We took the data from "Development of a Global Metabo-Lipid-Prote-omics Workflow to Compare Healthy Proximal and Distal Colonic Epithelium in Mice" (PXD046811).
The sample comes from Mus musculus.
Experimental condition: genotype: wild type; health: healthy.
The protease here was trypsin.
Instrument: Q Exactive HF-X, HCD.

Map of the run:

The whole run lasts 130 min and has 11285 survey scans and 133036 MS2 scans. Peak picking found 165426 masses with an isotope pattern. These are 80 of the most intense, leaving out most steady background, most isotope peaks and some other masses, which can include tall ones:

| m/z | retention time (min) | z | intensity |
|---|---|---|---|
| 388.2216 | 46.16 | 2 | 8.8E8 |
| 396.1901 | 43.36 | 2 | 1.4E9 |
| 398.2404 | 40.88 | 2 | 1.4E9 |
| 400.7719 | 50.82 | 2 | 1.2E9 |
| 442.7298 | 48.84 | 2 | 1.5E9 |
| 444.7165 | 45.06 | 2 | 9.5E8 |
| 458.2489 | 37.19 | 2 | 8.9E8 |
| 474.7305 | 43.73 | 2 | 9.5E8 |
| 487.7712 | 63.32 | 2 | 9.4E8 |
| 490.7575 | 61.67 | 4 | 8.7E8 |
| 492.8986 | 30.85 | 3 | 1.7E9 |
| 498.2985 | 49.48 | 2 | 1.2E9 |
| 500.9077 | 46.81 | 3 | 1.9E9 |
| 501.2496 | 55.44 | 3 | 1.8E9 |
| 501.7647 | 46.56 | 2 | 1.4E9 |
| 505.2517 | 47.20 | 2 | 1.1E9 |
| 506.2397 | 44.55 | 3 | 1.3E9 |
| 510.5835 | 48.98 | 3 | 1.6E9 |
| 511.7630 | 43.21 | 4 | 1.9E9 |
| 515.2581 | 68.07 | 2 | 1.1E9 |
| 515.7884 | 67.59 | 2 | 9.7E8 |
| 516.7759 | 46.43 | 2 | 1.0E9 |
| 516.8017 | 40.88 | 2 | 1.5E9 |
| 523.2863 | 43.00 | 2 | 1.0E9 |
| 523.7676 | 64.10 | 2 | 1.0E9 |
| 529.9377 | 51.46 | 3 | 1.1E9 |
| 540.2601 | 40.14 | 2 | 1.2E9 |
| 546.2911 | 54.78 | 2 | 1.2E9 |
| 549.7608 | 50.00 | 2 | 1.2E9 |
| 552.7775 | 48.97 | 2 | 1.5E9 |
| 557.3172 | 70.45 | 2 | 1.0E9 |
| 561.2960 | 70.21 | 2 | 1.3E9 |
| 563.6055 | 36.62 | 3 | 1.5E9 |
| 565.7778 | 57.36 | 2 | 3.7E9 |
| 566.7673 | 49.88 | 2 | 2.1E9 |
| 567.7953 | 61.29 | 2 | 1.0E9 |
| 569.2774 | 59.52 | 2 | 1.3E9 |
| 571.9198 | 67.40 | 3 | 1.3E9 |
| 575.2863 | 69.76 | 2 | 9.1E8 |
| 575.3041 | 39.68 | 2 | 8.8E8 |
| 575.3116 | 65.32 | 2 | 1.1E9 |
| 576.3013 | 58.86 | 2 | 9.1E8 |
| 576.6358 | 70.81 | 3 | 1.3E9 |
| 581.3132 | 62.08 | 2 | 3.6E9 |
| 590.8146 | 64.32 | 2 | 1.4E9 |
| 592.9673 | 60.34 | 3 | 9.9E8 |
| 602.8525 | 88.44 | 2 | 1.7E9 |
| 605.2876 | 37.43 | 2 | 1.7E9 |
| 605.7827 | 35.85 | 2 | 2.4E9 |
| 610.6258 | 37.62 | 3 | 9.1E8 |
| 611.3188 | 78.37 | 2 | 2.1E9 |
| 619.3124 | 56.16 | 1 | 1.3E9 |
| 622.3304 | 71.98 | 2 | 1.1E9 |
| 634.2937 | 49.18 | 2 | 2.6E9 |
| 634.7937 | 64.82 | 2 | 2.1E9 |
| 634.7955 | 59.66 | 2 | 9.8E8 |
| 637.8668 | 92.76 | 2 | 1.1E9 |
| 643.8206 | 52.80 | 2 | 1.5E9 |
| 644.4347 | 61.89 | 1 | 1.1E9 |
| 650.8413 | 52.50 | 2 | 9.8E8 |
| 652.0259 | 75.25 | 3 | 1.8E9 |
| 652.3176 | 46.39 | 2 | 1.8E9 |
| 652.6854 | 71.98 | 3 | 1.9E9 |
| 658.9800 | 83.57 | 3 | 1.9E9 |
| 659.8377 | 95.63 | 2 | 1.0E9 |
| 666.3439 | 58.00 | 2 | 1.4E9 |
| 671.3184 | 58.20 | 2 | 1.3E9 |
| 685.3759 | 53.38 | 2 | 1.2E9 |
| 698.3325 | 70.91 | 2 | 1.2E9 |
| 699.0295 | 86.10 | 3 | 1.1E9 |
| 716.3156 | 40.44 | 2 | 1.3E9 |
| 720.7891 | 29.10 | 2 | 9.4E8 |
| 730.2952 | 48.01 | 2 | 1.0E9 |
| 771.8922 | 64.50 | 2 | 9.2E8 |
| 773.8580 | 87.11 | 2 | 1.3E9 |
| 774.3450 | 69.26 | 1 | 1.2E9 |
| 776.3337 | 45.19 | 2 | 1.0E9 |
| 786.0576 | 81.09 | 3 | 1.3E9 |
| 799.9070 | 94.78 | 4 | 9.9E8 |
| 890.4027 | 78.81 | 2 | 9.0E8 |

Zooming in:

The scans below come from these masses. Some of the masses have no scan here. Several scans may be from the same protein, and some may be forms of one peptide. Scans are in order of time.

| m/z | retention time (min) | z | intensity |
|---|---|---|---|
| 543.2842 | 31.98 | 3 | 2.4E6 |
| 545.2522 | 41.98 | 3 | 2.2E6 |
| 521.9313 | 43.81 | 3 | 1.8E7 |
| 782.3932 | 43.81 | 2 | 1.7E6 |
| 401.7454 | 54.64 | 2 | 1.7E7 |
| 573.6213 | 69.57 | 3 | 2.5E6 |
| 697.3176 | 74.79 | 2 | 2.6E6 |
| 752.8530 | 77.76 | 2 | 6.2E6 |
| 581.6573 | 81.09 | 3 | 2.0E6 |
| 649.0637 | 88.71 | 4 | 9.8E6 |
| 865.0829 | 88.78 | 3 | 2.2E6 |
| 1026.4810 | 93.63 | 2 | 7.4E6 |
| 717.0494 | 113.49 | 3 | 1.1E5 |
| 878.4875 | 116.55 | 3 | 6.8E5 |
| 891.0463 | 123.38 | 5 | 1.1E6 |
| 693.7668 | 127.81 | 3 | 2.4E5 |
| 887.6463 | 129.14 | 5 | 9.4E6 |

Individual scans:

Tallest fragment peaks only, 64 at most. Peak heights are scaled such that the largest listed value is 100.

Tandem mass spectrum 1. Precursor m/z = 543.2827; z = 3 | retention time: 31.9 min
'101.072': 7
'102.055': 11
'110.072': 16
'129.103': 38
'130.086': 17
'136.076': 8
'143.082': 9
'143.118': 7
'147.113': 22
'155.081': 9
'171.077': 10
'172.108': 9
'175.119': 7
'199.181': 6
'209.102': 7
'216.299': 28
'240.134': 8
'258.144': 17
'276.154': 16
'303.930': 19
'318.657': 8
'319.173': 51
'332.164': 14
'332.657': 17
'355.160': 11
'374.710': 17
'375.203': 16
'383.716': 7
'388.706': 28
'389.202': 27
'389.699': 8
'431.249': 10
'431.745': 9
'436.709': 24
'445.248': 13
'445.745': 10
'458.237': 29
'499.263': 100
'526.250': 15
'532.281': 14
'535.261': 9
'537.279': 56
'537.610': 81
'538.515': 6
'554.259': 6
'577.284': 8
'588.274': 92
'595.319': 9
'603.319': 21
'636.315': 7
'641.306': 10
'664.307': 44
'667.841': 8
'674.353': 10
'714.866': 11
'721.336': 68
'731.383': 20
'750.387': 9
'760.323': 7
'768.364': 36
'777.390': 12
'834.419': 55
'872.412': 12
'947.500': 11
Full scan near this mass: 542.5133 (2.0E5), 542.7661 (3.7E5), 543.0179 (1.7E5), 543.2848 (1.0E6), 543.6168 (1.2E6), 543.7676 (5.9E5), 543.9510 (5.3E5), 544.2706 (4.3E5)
Candidate peptides:
1) QASKEHLLGSTAEEK | 99%
Protein: Eukaryotic translation elongation factor 1 epsilon-1 (Eef1e1, Q9D1M4)
Fragment assignments: prec-17(3+) 537.61, y7 721.34, prec-18(3+) 537.28, y8 834.42, y6 664.31, y1-18 129.10, b7-18(2+) 388.71, b7-17(2+) 389.20, y1 147.11, b12-18(2+) 603.32, y1-17 130.09, y6(2+) 332.66, y2-18 258.14, immonium H 110.07, y2 276.15, b6-18(2+) 332.16, b8-18(2+) 445.25, b7-17 777.39, immonium E 102.06, y13(2+) 714.87, y9 947.50, b8-17(2+) 445.75, y14(2+) 750.39, a2 172.11, y5 577.28, b13-18(2+) 667.84, a1 101.07

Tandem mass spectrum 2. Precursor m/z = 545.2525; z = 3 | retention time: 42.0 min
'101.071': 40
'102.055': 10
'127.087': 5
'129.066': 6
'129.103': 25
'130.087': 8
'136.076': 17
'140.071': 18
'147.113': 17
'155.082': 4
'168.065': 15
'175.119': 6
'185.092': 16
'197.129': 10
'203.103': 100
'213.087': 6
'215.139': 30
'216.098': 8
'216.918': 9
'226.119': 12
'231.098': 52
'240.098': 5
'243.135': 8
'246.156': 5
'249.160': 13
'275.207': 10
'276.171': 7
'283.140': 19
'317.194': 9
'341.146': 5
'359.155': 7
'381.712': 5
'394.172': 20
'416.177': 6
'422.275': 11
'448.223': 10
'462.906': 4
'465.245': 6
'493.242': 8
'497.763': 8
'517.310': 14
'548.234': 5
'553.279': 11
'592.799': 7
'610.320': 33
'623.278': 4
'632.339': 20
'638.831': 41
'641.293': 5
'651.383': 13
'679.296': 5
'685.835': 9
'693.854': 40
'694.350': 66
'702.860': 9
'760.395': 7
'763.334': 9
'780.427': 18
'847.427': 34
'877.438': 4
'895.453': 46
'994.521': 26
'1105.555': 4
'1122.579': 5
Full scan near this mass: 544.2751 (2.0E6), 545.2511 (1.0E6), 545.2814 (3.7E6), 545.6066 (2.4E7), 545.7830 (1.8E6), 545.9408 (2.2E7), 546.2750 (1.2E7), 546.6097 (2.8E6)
Candidate peptides:
1) LYYVC(+57.02)TAPHC(+57.02)GHR | 90%
Protein: DNA-directed RNA polymerase II subunit RPB9 (Polr2i, P60898)
Fragment assignments: immonium Y 136.08, a2 249.16, y6 763.33, y1 175.12, y9(2+) 548.23, y11(2+) 679.30
Likely also present: TEQGPQVDETQFKK/3 at m/z 545.61, with y1 147.11, b2 231.10, y2 275.21, b3 359.16, b4 416.18, y3 422.28, b6 641.29, y5 651.38, y6 780.43, y7 895.45, y8 994.52, y9 1122.58

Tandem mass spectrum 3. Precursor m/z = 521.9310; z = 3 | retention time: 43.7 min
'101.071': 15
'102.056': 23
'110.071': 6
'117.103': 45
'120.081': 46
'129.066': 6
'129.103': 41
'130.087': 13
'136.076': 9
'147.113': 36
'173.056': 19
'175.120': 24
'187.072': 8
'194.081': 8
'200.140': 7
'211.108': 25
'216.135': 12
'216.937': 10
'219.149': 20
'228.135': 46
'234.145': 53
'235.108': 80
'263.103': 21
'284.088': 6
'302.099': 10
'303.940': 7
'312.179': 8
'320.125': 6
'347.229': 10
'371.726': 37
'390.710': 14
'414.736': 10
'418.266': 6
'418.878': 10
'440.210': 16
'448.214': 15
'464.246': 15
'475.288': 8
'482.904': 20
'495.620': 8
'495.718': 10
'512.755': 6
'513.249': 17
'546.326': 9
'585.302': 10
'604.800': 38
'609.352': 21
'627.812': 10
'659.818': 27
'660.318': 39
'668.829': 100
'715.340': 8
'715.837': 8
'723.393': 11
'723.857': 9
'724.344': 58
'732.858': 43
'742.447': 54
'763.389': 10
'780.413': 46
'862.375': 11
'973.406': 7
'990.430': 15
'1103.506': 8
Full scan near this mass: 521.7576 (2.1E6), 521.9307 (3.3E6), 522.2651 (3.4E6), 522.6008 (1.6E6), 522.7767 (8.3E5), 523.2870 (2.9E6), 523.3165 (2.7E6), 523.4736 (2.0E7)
Candidate peptides:
1) VQQGERDFEQISK | 99%
Protein: Sorting nexin-2 (Snx2, Q9CWK8)
Fragment assignments: y11(2+) 668.83, internal DF-28 235.11, y12-17(2+) 724.34, y2 234.15, immonium F 120.08, b2 228.14, y12(2+) 732.86, y1-18 129.10, y11-17(2+) 660.32, y10(2+) 604.80, y1 147.11, y11-18(2+) 659.82, b2-17 211.11, immonium E 102.06, internal DF 263.10, immonium Q 101.07, y1-17 130.09, y2-18 216.14, y3 347.23, y12-18(2+) 723.86, y4 475.29, internal GE 187.07, a2 200.14

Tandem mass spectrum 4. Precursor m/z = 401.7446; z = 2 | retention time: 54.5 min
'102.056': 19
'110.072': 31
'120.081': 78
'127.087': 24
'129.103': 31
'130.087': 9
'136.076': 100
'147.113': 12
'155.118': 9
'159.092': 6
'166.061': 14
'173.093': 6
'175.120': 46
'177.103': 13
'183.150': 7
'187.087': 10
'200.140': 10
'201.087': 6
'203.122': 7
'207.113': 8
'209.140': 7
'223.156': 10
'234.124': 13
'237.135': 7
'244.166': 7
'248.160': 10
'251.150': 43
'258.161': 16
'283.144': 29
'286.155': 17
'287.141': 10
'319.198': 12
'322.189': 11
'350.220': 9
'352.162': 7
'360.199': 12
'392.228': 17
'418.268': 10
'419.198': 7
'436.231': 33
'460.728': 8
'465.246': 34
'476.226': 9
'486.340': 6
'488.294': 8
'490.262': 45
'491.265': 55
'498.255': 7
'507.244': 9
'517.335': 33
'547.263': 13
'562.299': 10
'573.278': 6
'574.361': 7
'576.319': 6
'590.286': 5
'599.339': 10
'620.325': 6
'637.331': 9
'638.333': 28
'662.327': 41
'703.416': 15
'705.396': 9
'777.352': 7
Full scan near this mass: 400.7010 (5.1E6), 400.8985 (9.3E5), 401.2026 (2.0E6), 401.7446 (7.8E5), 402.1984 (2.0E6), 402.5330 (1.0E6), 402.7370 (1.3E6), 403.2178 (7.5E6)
Candidate peptides:
1) VWVVATK | 90%
Protein: Platelet-activating factor acetylhydrolase IB subunit beta (Pafah1b1, P63005)
Fragment assignments: y5 517.34, y1-18 129.10, b2 286.16, a2 258.16, y6 703.42, y3 319.20, y1 147.11, y4 418.27, y2 248.16, y1-17 130.09, immonium W 159.09

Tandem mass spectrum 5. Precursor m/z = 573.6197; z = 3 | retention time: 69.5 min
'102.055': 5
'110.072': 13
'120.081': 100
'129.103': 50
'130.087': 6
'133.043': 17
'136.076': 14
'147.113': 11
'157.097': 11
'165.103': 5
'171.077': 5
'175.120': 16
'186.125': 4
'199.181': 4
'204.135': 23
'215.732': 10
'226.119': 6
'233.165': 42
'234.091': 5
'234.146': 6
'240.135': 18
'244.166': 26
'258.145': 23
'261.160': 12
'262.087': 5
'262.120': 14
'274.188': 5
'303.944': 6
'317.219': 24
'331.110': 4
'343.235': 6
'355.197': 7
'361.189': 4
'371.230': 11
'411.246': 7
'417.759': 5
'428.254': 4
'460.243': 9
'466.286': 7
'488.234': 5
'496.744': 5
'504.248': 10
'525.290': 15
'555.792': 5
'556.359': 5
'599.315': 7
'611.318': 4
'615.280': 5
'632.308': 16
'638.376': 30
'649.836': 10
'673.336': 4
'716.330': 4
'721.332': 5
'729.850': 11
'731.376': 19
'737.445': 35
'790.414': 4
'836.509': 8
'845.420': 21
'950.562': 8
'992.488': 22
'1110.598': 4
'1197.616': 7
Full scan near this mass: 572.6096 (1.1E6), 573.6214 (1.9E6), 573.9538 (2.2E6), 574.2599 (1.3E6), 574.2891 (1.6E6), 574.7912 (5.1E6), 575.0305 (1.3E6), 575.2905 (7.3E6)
Candidate peptides:
1) LFC(+57.02)TSC(+57.02)NVVLNHVR | 99%
Protein: CGG triplet repeat-binding protein 1 (Cggbp1, Q8BHG9)
Fragment assignments: immonium F 120.08, a2 233.17, y6 737.45, y5 638.38, immonium C(cam) 133.04, y1 175.12, y4 525.29, immonium H 110.07, b2 261.16, y12(2+) 729.85, y11(2+) 649.84, y8 950.56, y7 836.51, y10(2+) 599.32, y10 1197.62, y3 411.25, internal C(+57.02)T 262.09, internal C(+57.02)T-28 234.09, y9(2+) 555.79, y12-17(2+) 721.33, y2 274.19, y9 1110.60

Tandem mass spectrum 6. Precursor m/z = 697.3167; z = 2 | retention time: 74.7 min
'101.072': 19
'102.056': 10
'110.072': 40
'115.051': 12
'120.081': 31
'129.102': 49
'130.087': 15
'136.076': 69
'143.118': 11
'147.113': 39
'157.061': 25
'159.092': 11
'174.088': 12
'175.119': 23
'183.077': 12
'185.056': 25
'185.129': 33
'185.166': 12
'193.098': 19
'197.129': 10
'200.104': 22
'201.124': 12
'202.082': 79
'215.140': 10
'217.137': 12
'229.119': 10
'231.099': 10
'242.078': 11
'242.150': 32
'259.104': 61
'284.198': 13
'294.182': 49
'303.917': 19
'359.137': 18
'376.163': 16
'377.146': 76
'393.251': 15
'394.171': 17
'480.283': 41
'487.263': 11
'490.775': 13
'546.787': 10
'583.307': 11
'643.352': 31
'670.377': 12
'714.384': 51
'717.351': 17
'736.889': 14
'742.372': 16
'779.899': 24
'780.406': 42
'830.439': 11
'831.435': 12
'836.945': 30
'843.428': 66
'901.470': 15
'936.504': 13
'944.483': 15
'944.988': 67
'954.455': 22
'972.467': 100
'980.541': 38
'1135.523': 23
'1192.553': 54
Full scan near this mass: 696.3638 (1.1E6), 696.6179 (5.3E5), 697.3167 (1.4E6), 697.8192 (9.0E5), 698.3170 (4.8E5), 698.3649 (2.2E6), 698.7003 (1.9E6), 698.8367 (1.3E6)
Candidate peptides:
1) SNGYEEAYSVFK | 99%
Protein: Platelet-activating factor acetylhydrolase IB subunit beta (Pafah1b1, P63005)
Fragment assignments: y8 972.47, b2 202.08, immonium Y 136.08, y7 843.43, b3 259.10, y10 1192.55, y6 714.38, y1-18 129.10, y2 294.18, y4 480.28, y1 147.11, immonium F 120.08, y5 643.35, b2-17 185.06, y9 1135.52, y8-18 954.46, y3 393.25, y1-17 130.09, a2 174.09, b3-17 242.08, immonium E 102.06

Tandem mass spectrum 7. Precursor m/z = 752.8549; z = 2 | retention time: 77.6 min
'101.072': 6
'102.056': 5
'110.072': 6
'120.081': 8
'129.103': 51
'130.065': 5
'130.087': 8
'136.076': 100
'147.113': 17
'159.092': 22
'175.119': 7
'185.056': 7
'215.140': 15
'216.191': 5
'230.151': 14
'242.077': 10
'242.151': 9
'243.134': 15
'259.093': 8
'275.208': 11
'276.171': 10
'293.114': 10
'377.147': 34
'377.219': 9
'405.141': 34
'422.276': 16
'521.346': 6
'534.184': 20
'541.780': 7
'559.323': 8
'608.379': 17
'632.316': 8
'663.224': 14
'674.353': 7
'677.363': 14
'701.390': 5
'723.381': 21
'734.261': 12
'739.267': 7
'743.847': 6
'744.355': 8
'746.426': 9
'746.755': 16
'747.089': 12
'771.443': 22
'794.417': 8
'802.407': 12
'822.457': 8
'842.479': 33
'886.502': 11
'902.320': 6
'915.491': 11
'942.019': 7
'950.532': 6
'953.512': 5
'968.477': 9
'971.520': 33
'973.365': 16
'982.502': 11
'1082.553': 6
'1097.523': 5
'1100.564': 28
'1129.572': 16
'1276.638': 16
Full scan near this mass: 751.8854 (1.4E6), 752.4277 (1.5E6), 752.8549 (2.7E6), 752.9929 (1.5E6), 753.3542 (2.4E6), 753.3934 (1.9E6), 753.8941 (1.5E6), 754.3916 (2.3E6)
Candidate peptides:
1) SN(-17.03)GYEEAYSVFKK | 75%
Protein: Platelet-activating factor acetylhydrolase IB subunit beta (Pafah1b1, P63005), if the peptide is right
Fragment assignments: immonium Y 136.08, y1-18 129.10, a4 377.15, b4 405.14, y8 971.52, y7 842.48, y9 1100.56, y6 771.44, b5 534.18, y5 608.38, y1 147.11, y3 422.28, b6 663.22, b7 734.26, y2 275.21, internal YE 293.11, b3 242.08, internal FK 276.17, y6-18(2+) 377.22, internal EE 259.09, y1-17 130.09, y10(2+) 632.32, prec-18(2+) 13C 744.36, immonium F 120.08, b2 185.06, y9-18(2+) 541.78, prec-18(2+) 743.85, y4 521.35, y9-18 1082.55, immonium E 102.06, y8-18 953.51

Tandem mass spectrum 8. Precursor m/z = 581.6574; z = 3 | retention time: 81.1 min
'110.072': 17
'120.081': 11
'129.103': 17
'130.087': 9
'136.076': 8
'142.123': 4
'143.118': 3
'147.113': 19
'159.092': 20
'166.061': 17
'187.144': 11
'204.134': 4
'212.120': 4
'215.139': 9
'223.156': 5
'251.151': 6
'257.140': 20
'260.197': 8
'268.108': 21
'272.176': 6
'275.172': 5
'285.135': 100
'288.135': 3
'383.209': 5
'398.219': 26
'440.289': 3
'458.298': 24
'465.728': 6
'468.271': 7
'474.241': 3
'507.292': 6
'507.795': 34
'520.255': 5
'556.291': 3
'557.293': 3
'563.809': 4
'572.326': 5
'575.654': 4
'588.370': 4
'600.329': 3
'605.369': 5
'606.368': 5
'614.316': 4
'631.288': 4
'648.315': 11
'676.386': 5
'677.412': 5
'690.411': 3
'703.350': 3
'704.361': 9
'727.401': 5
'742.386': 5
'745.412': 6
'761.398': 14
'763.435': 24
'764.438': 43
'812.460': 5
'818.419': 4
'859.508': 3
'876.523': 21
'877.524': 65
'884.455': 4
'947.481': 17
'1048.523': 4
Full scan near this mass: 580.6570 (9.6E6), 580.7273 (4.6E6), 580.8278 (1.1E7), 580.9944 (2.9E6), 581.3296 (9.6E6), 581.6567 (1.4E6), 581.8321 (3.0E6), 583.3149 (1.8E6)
Candidate peptides:
1) DRFQLGTLSHTLNIK | 90%
Protein: AP-3 complex subunit beta-1 (Ap3b1, Q9Z1T1)
Fragment assignments: y7-17(2+) 398.22, y1 147.11, immonium H 110.07, y1-18 129.10, immonium F 120.08, y1-17 130.09, y2 260.20, b13(2+) 742.39, y7 812.46, prec-18(3+) 575.65, b7 818.42, y5 588.37
Likely also present: FHISAFPTLK/2 at m/z 580.83, with b2 285.14, y4 458.30, b5 556.29, y5 605.37, y7 763.44, y8 876.52

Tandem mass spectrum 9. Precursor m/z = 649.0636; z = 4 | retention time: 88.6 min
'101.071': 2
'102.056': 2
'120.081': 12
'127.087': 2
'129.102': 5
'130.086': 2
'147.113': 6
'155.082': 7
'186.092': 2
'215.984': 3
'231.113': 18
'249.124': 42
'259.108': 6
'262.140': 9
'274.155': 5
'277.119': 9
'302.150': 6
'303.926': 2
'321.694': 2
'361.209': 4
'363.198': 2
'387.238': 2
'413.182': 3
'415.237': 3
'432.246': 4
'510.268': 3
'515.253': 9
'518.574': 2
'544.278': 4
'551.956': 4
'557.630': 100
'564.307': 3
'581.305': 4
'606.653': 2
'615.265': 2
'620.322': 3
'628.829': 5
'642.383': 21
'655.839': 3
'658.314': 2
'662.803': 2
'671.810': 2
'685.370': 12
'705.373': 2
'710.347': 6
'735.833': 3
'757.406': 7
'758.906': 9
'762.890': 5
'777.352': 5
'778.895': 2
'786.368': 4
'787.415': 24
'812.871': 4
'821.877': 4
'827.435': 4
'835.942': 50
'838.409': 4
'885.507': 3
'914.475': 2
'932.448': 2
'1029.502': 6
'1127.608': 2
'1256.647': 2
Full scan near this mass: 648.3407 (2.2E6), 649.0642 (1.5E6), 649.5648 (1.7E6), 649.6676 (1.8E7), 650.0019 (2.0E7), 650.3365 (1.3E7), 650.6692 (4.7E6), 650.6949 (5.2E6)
Candidate peptides:
1) ERESPYDHQSLQTALQEAFTSR | 90%
Protein: Epithelial cell adhesion molecule (Epcam, Q99JW5)
Fragment assignments: immonium F 120.08, y6 710.35, b13-18(2+) 777.35, b13(2+) 786.37, y5 581.31, b14-18(2+) 812.87, b14(2+) 821.88, y7 838.41, y4 510.27, b12(2+) 735.83, b10(2+) 615.27, b11(2+) 671.81, immonium Q 101.07, y3 363.20, b11-18(2+) 662.80, a1 102.06
Likely also present: EFPGFLENQKDPLAVDK/3 at m/z 649.67, with y1 147.11, y2 262.14, b2 277.12, y3 361.21, y4 432.25, y6 642.38, y7 757.41, y8 885.51, y10 1127.61, y11 1256.65

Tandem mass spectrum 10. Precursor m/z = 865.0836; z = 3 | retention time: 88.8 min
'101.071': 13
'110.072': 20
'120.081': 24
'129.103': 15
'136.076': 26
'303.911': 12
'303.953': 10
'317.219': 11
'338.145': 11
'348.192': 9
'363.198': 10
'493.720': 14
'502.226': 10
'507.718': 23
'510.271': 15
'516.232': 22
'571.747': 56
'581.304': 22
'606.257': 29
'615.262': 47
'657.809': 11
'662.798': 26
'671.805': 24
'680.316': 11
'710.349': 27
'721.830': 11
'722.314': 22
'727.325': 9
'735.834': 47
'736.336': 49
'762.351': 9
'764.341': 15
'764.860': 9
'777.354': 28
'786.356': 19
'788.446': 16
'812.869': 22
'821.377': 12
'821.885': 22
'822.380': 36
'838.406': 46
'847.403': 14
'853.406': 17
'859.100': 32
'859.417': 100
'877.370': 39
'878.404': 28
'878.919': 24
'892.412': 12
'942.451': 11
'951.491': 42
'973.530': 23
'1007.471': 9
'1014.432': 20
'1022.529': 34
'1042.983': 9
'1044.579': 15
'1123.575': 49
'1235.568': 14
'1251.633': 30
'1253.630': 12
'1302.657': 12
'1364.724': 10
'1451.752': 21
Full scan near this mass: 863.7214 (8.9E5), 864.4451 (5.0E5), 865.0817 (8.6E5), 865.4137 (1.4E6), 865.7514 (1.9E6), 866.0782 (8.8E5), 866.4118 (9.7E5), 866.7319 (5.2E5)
Same neutral mass as scan 9, at another charge and at about the same time. The peaks in common include scan 9's b12(2+), b13(2+), b14(2+), y3, y4, y5, y6 and y7.
Candidate peptides:
1) ERESPYDHQSLQTALQEAFTSR | 99%
Protein: Epithelial cell adhesion molecule (Epcam, Q99JW5)
Fragment assignments: b9(2+) 571.75, y10 1123.58, b12(2+) 13C 736.34, b12(2+) 735.83, b10(2+) 615.26, y7 838.41, y8 951.49, b7 877.37, b14(2+) 13C 822.38, y9 1022.53, y11 1251.63, b10-18(2+) 606.26, b13-18(2+) 777.35, y6 710.35, immonium Y 136.08, b11-18(2+) 662.80, immonium F 120.08, b11(2+) 671.81, b8(2+) 507.72, y5 581.30, b14-18(2+) 812.87, b14(2+) 821.89, y13 1451.75, immonium H 110.07, b8 1014.43, b13(2+) 786.36, y4 510.27, immonium Q 101.07, y7-17 821.38, b16(2+) 942.45, b4 502.23, y12 1364.72, y3 363.20, b12-17(2+) 727.33, b6 762.35

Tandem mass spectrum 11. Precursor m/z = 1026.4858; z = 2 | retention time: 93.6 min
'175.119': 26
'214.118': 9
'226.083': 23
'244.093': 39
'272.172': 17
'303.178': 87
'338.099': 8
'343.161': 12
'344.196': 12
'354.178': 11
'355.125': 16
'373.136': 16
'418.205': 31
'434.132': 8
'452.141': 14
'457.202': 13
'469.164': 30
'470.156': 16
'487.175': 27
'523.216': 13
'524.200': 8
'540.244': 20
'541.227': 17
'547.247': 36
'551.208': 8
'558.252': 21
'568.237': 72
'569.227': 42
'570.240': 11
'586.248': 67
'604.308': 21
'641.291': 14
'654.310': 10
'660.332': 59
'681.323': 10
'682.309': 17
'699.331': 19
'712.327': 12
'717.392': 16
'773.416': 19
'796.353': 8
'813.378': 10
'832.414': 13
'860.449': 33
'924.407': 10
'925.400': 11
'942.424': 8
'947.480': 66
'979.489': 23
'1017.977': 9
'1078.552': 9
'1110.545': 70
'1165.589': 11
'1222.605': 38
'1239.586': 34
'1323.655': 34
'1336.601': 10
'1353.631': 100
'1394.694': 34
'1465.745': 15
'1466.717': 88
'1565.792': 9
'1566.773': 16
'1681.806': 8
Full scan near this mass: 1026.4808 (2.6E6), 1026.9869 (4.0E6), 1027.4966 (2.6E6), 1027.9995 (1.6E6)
Candidate peptides:
1) ENENVINEYSSILEDQR | 99%
Protein: Fibrinogen beta chain (Fgb, Q8K0E8)
Fragment assignments: y11 1353.63, y12 1466.72, y2 303.18, b5-18 568.24, y9 1110.55, b5 586.25, y8 947.48, y5 660.33, b5-17 569.23, b2 244.09, y4 547.25, y10 1239.59, y7 860.45, y3 418.21, b4-18 469.16, b4 487.18, y1 175.12, b2-18 226.08, a5 558.25, b6 699.33, y6 773.42, b6-17 682.31, b4-17 470.16, b3-18 355.13, b3 373.14, internal NENV 457.20, internal ENV 343.16, b6-18 681.32, b7 813.38, y11-17 1336.60, b8-18 924.41, prec-17(2+) 1017.98, y13 1565.79, internal NV 214.12, b8 942.42, b7-17 796.35
Likely also present: GTGGVDTAATGSVFDISNLDR/2 at m/z 1027.00, with y5 604.31, y6 717.39, y7 832.41, y8 979.49, y9 1078.55, y10 1165.59, y11 1222.61, y12 1323.66, y13 1394.69, y15 1566.77, y16 1681.81

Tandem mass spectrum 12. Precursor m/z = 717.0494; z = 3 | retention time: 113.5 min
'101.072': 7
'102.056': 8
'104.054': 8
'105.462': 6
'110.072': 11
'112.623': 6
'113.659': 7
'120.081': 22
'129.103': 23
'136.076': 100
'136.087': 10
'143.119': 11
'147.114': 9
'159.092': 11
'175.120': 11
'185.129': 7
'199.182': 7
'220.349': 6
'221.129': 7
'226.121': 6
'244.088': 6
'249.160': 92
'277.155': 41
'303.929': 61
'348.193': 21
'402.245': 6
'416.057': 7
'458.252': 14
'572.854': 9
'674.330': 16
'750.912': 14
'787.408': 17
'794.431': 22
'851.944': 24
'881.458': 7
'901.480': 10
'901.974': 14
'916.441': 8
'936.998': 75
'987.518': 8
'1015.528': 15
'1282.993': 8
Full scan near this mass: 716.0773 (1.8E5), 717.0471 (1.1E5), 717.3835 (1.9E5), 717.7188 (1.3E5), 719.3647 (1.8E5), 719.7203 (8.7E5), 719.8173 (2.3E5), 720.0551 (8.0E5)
Candidate peptides:
1) YLAVDSPFLKEVLSEPWR | 99%
Protein: Carnitine O-palmitoyltransferase 1, liver isoform (Cpt1a, P97742)
Fragment assignments: immonium Y 136.08, a2 249.16, y16(2+) 937.00, b2 277.16, y14(2+) 851.94, immonium F 120.08, y13(2+) 794.43, b3 348.19, y6 787.41, y5 674.33, y8 1015.53, y12(2+) 750.91, y3 458.25, y15(2+) 13C 901.97, y1 175.12, immonium W 159.09, y15(2+) 901.48, immonium E 102.06, internal LA 185.13

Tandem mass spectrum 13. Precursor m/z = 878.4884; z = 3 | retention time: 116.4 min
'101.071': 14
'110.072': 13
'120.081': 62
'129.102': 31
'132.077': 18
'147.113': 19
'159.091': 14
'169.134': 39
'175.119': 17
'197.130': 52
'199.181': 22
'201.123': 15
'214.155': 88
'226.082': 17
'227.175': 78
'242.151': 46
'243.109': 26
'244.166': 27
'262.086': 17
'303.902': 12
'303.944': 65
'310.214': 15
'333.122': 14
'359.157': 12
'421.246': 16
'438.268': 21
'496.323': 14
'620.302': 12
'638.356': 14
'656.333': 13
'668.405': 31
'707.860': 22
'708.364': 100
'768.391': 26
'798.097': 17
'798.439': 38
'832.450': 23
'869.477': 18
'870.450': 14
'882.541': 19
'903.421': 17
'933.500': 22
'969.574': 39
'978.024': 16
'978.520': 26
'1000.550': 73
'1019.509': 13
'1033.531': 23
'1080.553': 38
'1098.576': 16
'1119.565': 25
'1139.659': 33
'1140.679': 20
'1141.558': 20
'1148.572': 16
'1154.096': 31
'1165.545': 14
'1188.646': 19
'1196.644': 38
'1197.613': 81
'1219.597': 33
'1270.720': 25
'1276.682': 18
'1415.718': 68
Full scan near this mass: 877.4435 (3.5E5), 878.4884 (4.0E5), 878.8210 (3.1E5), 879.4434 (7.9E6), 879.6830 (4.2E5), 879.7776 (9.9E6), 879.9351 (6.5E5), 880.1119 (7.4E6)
Candidate peptides:
1) QIPVLQTNN(+0.98)GPSLMGLSTIATHLVK | 70%
2) QIPVLQTN(+0.98)NGPSLMGLSTIATHLVK | 15%
Too few site-determining ions to place the modification firmly.
Protein: Eukaryotic translation elongation factor 1 epsilon-1 (Eef1e1, Q9D1M4)
Fragment assignments for the first candidate: a2 214.16, b2 242.15, y9 969.57, y23(2+) 1196.64, y11 1139.66, y1-18 129.10, y6 668.41, y19(2+) 13C 978.52, y12 1270.72, y20-17(2+) 1033.53, b4 438.27, y1 147.11, y8 882.54, y23(3+) 798.10, b4-17 421.25, y21(2+) 1098.58, y19(2+) 978.02, internal IPV 310.21, a1 101.07, y4 496.32, immonium H 110.07

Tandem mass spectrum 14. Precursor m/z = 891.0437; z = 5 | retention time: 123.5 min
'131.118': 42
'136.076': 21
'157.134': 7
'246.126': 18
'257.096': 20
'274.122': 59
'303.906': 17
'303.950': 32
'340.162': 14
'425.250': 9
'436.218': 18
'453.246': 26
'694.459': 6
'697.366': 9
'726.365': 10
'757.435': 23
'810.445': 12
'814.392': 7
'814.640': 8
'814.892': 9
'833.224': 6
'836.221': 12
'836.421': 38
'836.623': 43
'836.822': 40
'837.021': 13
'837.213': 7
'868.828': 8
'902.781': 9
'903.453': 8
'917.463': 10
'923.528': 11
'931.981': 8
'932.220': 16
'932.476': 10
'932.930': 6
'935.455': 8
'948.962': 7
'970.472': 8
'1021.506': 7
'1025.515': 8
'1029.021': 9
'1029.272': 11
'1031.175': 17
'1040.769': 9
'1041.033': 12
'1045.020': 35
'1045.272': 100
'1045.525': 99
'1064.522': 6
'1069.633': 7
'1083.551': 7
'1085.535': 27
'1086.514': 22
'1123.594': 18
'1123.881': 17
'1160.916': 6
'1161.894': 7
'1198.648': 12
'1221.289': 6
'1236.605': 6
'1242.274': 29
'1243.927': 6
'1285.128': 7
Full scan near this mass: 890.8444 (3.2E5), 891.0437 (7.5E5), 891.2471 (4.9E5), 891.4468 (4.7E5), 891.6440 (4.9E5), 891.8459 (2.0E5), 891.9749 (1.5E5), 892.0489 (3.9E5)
Candidate peptides:
1) LC(+57.02)PGGQLPFLLYGTEVHTDTN(+0.98)KIEEFLEAM(+15.99)LC(+57.02)PPRYPK | 30%
2) LC(+57.02)PGGQLPFLLYGTEVHTDTNKIEEFLEAM(+15.99)LC(+57.02)PPRYPK with an M+1 precursor | 15%
A deamidated peptide is hard to tell from a heavier isotope of the unmodified one.
Protein: Chloride intracellular channel protein 1 (Clic1, Q9Z1Q5), if the peptide is right
Fragment assignments for the first candidate: b2 274.12, y36(5+) 13C 836.62, y36(5+) 13C2 836.82, y36(5+) 836.42, y6 757.44, immonium Y 136.08, a2 246.13, y36(5+) 13C3 837.02, y7 917.46, b7 726.37, y22(3+) 902.78, b27(3+) 1025.52, b9 970.47, b10 1083.55, y21(2+) 1285.13

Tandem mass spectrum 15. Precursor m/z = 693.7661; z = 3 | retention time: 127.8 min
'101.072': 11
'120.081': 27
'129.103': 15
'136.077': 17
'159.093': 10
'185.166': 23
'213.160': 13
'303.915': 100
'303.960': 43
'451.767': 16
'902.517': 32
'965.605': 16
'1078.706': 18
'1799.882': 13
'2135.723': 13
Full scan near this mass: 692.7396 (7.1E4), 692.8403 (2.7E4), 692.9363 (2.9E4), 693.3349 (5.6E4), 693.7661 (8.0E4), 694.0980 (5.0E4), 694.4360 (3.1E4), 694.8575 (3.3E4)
Candidate peptides:
1) VLSSIRVPIIVPVMMLAIK | 60%
Protein: AP-3 complex subunit beta-1 (Ap3b1, Q9Z1T1), if the peptide is right
Fragment assignments: y8 902.52, a2 185.17, b10 1078.71, y8(2+) 451.77, b9 965.61, y1-18 129.10, b2 213.16

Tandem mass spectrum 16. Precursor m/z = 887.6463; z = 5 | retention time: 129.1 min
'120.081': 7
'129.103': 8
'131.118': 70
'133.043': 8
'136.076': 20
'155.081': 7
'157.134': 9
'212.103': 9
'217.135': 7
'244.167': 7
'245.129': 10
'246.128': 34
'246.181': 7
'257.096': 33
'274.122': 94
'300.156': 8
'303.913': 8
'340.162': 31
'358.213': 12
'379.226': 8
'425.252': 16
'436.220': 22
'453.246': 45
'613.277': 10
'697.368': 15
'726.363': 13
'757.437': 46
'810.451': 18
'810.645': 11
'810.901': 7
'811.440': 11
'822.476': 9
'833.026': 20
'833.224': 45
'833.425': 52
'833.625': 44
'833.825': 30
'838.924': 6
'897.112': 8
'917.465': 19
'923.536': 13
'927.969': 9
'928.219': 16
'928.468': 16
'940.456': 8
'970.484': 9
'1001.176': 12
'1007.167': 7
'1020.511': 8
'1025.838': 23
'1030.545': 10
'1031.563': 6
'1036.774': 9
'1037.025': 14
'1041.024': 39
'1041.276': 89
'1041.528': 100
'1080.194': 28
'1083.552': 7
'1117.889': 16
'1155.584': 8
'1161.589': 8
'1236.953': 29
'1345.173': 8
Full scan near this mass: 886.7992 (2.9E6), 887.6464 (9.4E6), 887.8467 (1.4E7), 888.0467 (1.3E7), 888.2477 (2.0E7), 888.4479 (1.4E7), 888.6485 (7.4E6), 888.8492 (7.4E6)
Candidate peptides:
1) LC(+57.02)PGGQLPFLLYGTEVHTDTNKIEEFLEAMLC(+57.02)PPRYPK | 90%
Protein: Chloride intracellular channel protein 1 (Clic1, Q9Z1Q5)
Fragment assignments: b2 274.12, y36(5+) 13C2 833.43, y6 757.44, y36(5+) 13C 833.22, internal PGGQL 453.25, y36(5+) 13C3 833.63, b19-18(2+) 1041.02, a2 246.13, internal PGGQ 340.16, y31(3+) 1236.95, y27(3+) 1080.19, y26(3+) 1025.84, immonium Y 136.08, y36(5+) 833.03, y7 917.47, y28(3+) 1117.89, b7 726.36, internal LPF 358.21, b6 613.28, y8 1030.55, b9 970.48, internal PGG 212.10, y9 1161.59, y15(2+) 940.46, y6(2+) 379.23, immonium C(cam) 133.04, y29(3+) 1155.58, y22(2+) 1345.17, y1-18 129.10, y22(3+) 897.11, y2 244.17, immonium F 120.08

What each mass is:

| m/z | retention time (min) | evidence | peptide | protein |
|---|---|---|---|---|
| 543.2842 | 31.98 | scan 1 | QASKEHLLGSTAEEK | Eef1e1 |
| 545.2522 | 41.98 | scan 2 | LYYVC(+57.02)TAPHC(+57.02)GHR | Polr2i |
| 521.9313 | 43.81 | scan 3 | VQQGERDFEQISK | Snx2 |
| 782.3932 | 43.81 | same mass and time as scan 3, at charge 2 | VQQGERDFEQISK | Snx2 |
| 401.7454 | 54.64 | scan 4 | VWVVATK | Pafah1b1 |
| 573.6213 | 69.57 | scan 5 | LFC(+57.02)TSC(+57.02)NVVLNHVR | Cggbp1 |
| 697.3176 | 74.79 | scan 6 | SNGYEEAYSVFK | Pafah1b1 |
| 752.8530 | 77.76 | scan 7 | SN(-17.03)GYEEAYSVFKK (uncertain) | Pafah1b1, if the peptide is right |
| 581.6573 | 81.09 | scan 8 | DRFQLGTLSHTLNIK | Ap3b1 |
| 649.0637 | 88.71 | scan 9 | ERESPYDHQSLQTALQEAFTSR | Epcam |
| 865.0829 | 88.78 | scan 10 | ERESPYDHQSLQTALQEAFTSR | Epcam |
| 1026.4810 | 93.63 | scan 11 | ENENVINEYSSILEDQR | Fgb |
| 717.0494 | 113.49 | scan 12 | YLAVDSPFLKEVLSEPWR | Cpt1a |
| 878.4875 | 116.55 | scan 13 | QIPVLQTNN(+0.98)GPSLMGLSTIATHLVK (site uncertain) | Eef1e1 |
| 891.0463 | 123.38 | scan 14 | LC(+57.02)PGGQLPFLLYGTEVHTDTN(+0.98)KIEEFLEAM(+15.99)LC(+57.02)PPRYPK (only a guess) | Clic1, if the peptide is right |
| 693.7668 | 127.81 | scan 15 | VLSSIRVPIIVPVMMLAIK (uncertain) | Ap3b1, if the peptide is right |
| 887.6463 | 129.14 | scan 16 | LC(+57.02)PGGQLPFLLYGTEVHTDTNKIEEFLEAMLC(+57.02)PPRYPK | Clic1 |

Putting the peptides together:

- Scans 1 and 13: 2 peptides of Eukaryotic translation elongation factor 1 epsilon-1 (Eef1e1, Q9D1M4). These scans cover residues 29-68 of its 174 residues.
- Scans 4 and 6: 2 peptides of Platelet-activating factor acetylhydrolase IB subunit beta (Pafah1b1, P63005). These scans cover residues 21-32 and 260-266 of its 410 residues. Scan 7 may belong here too.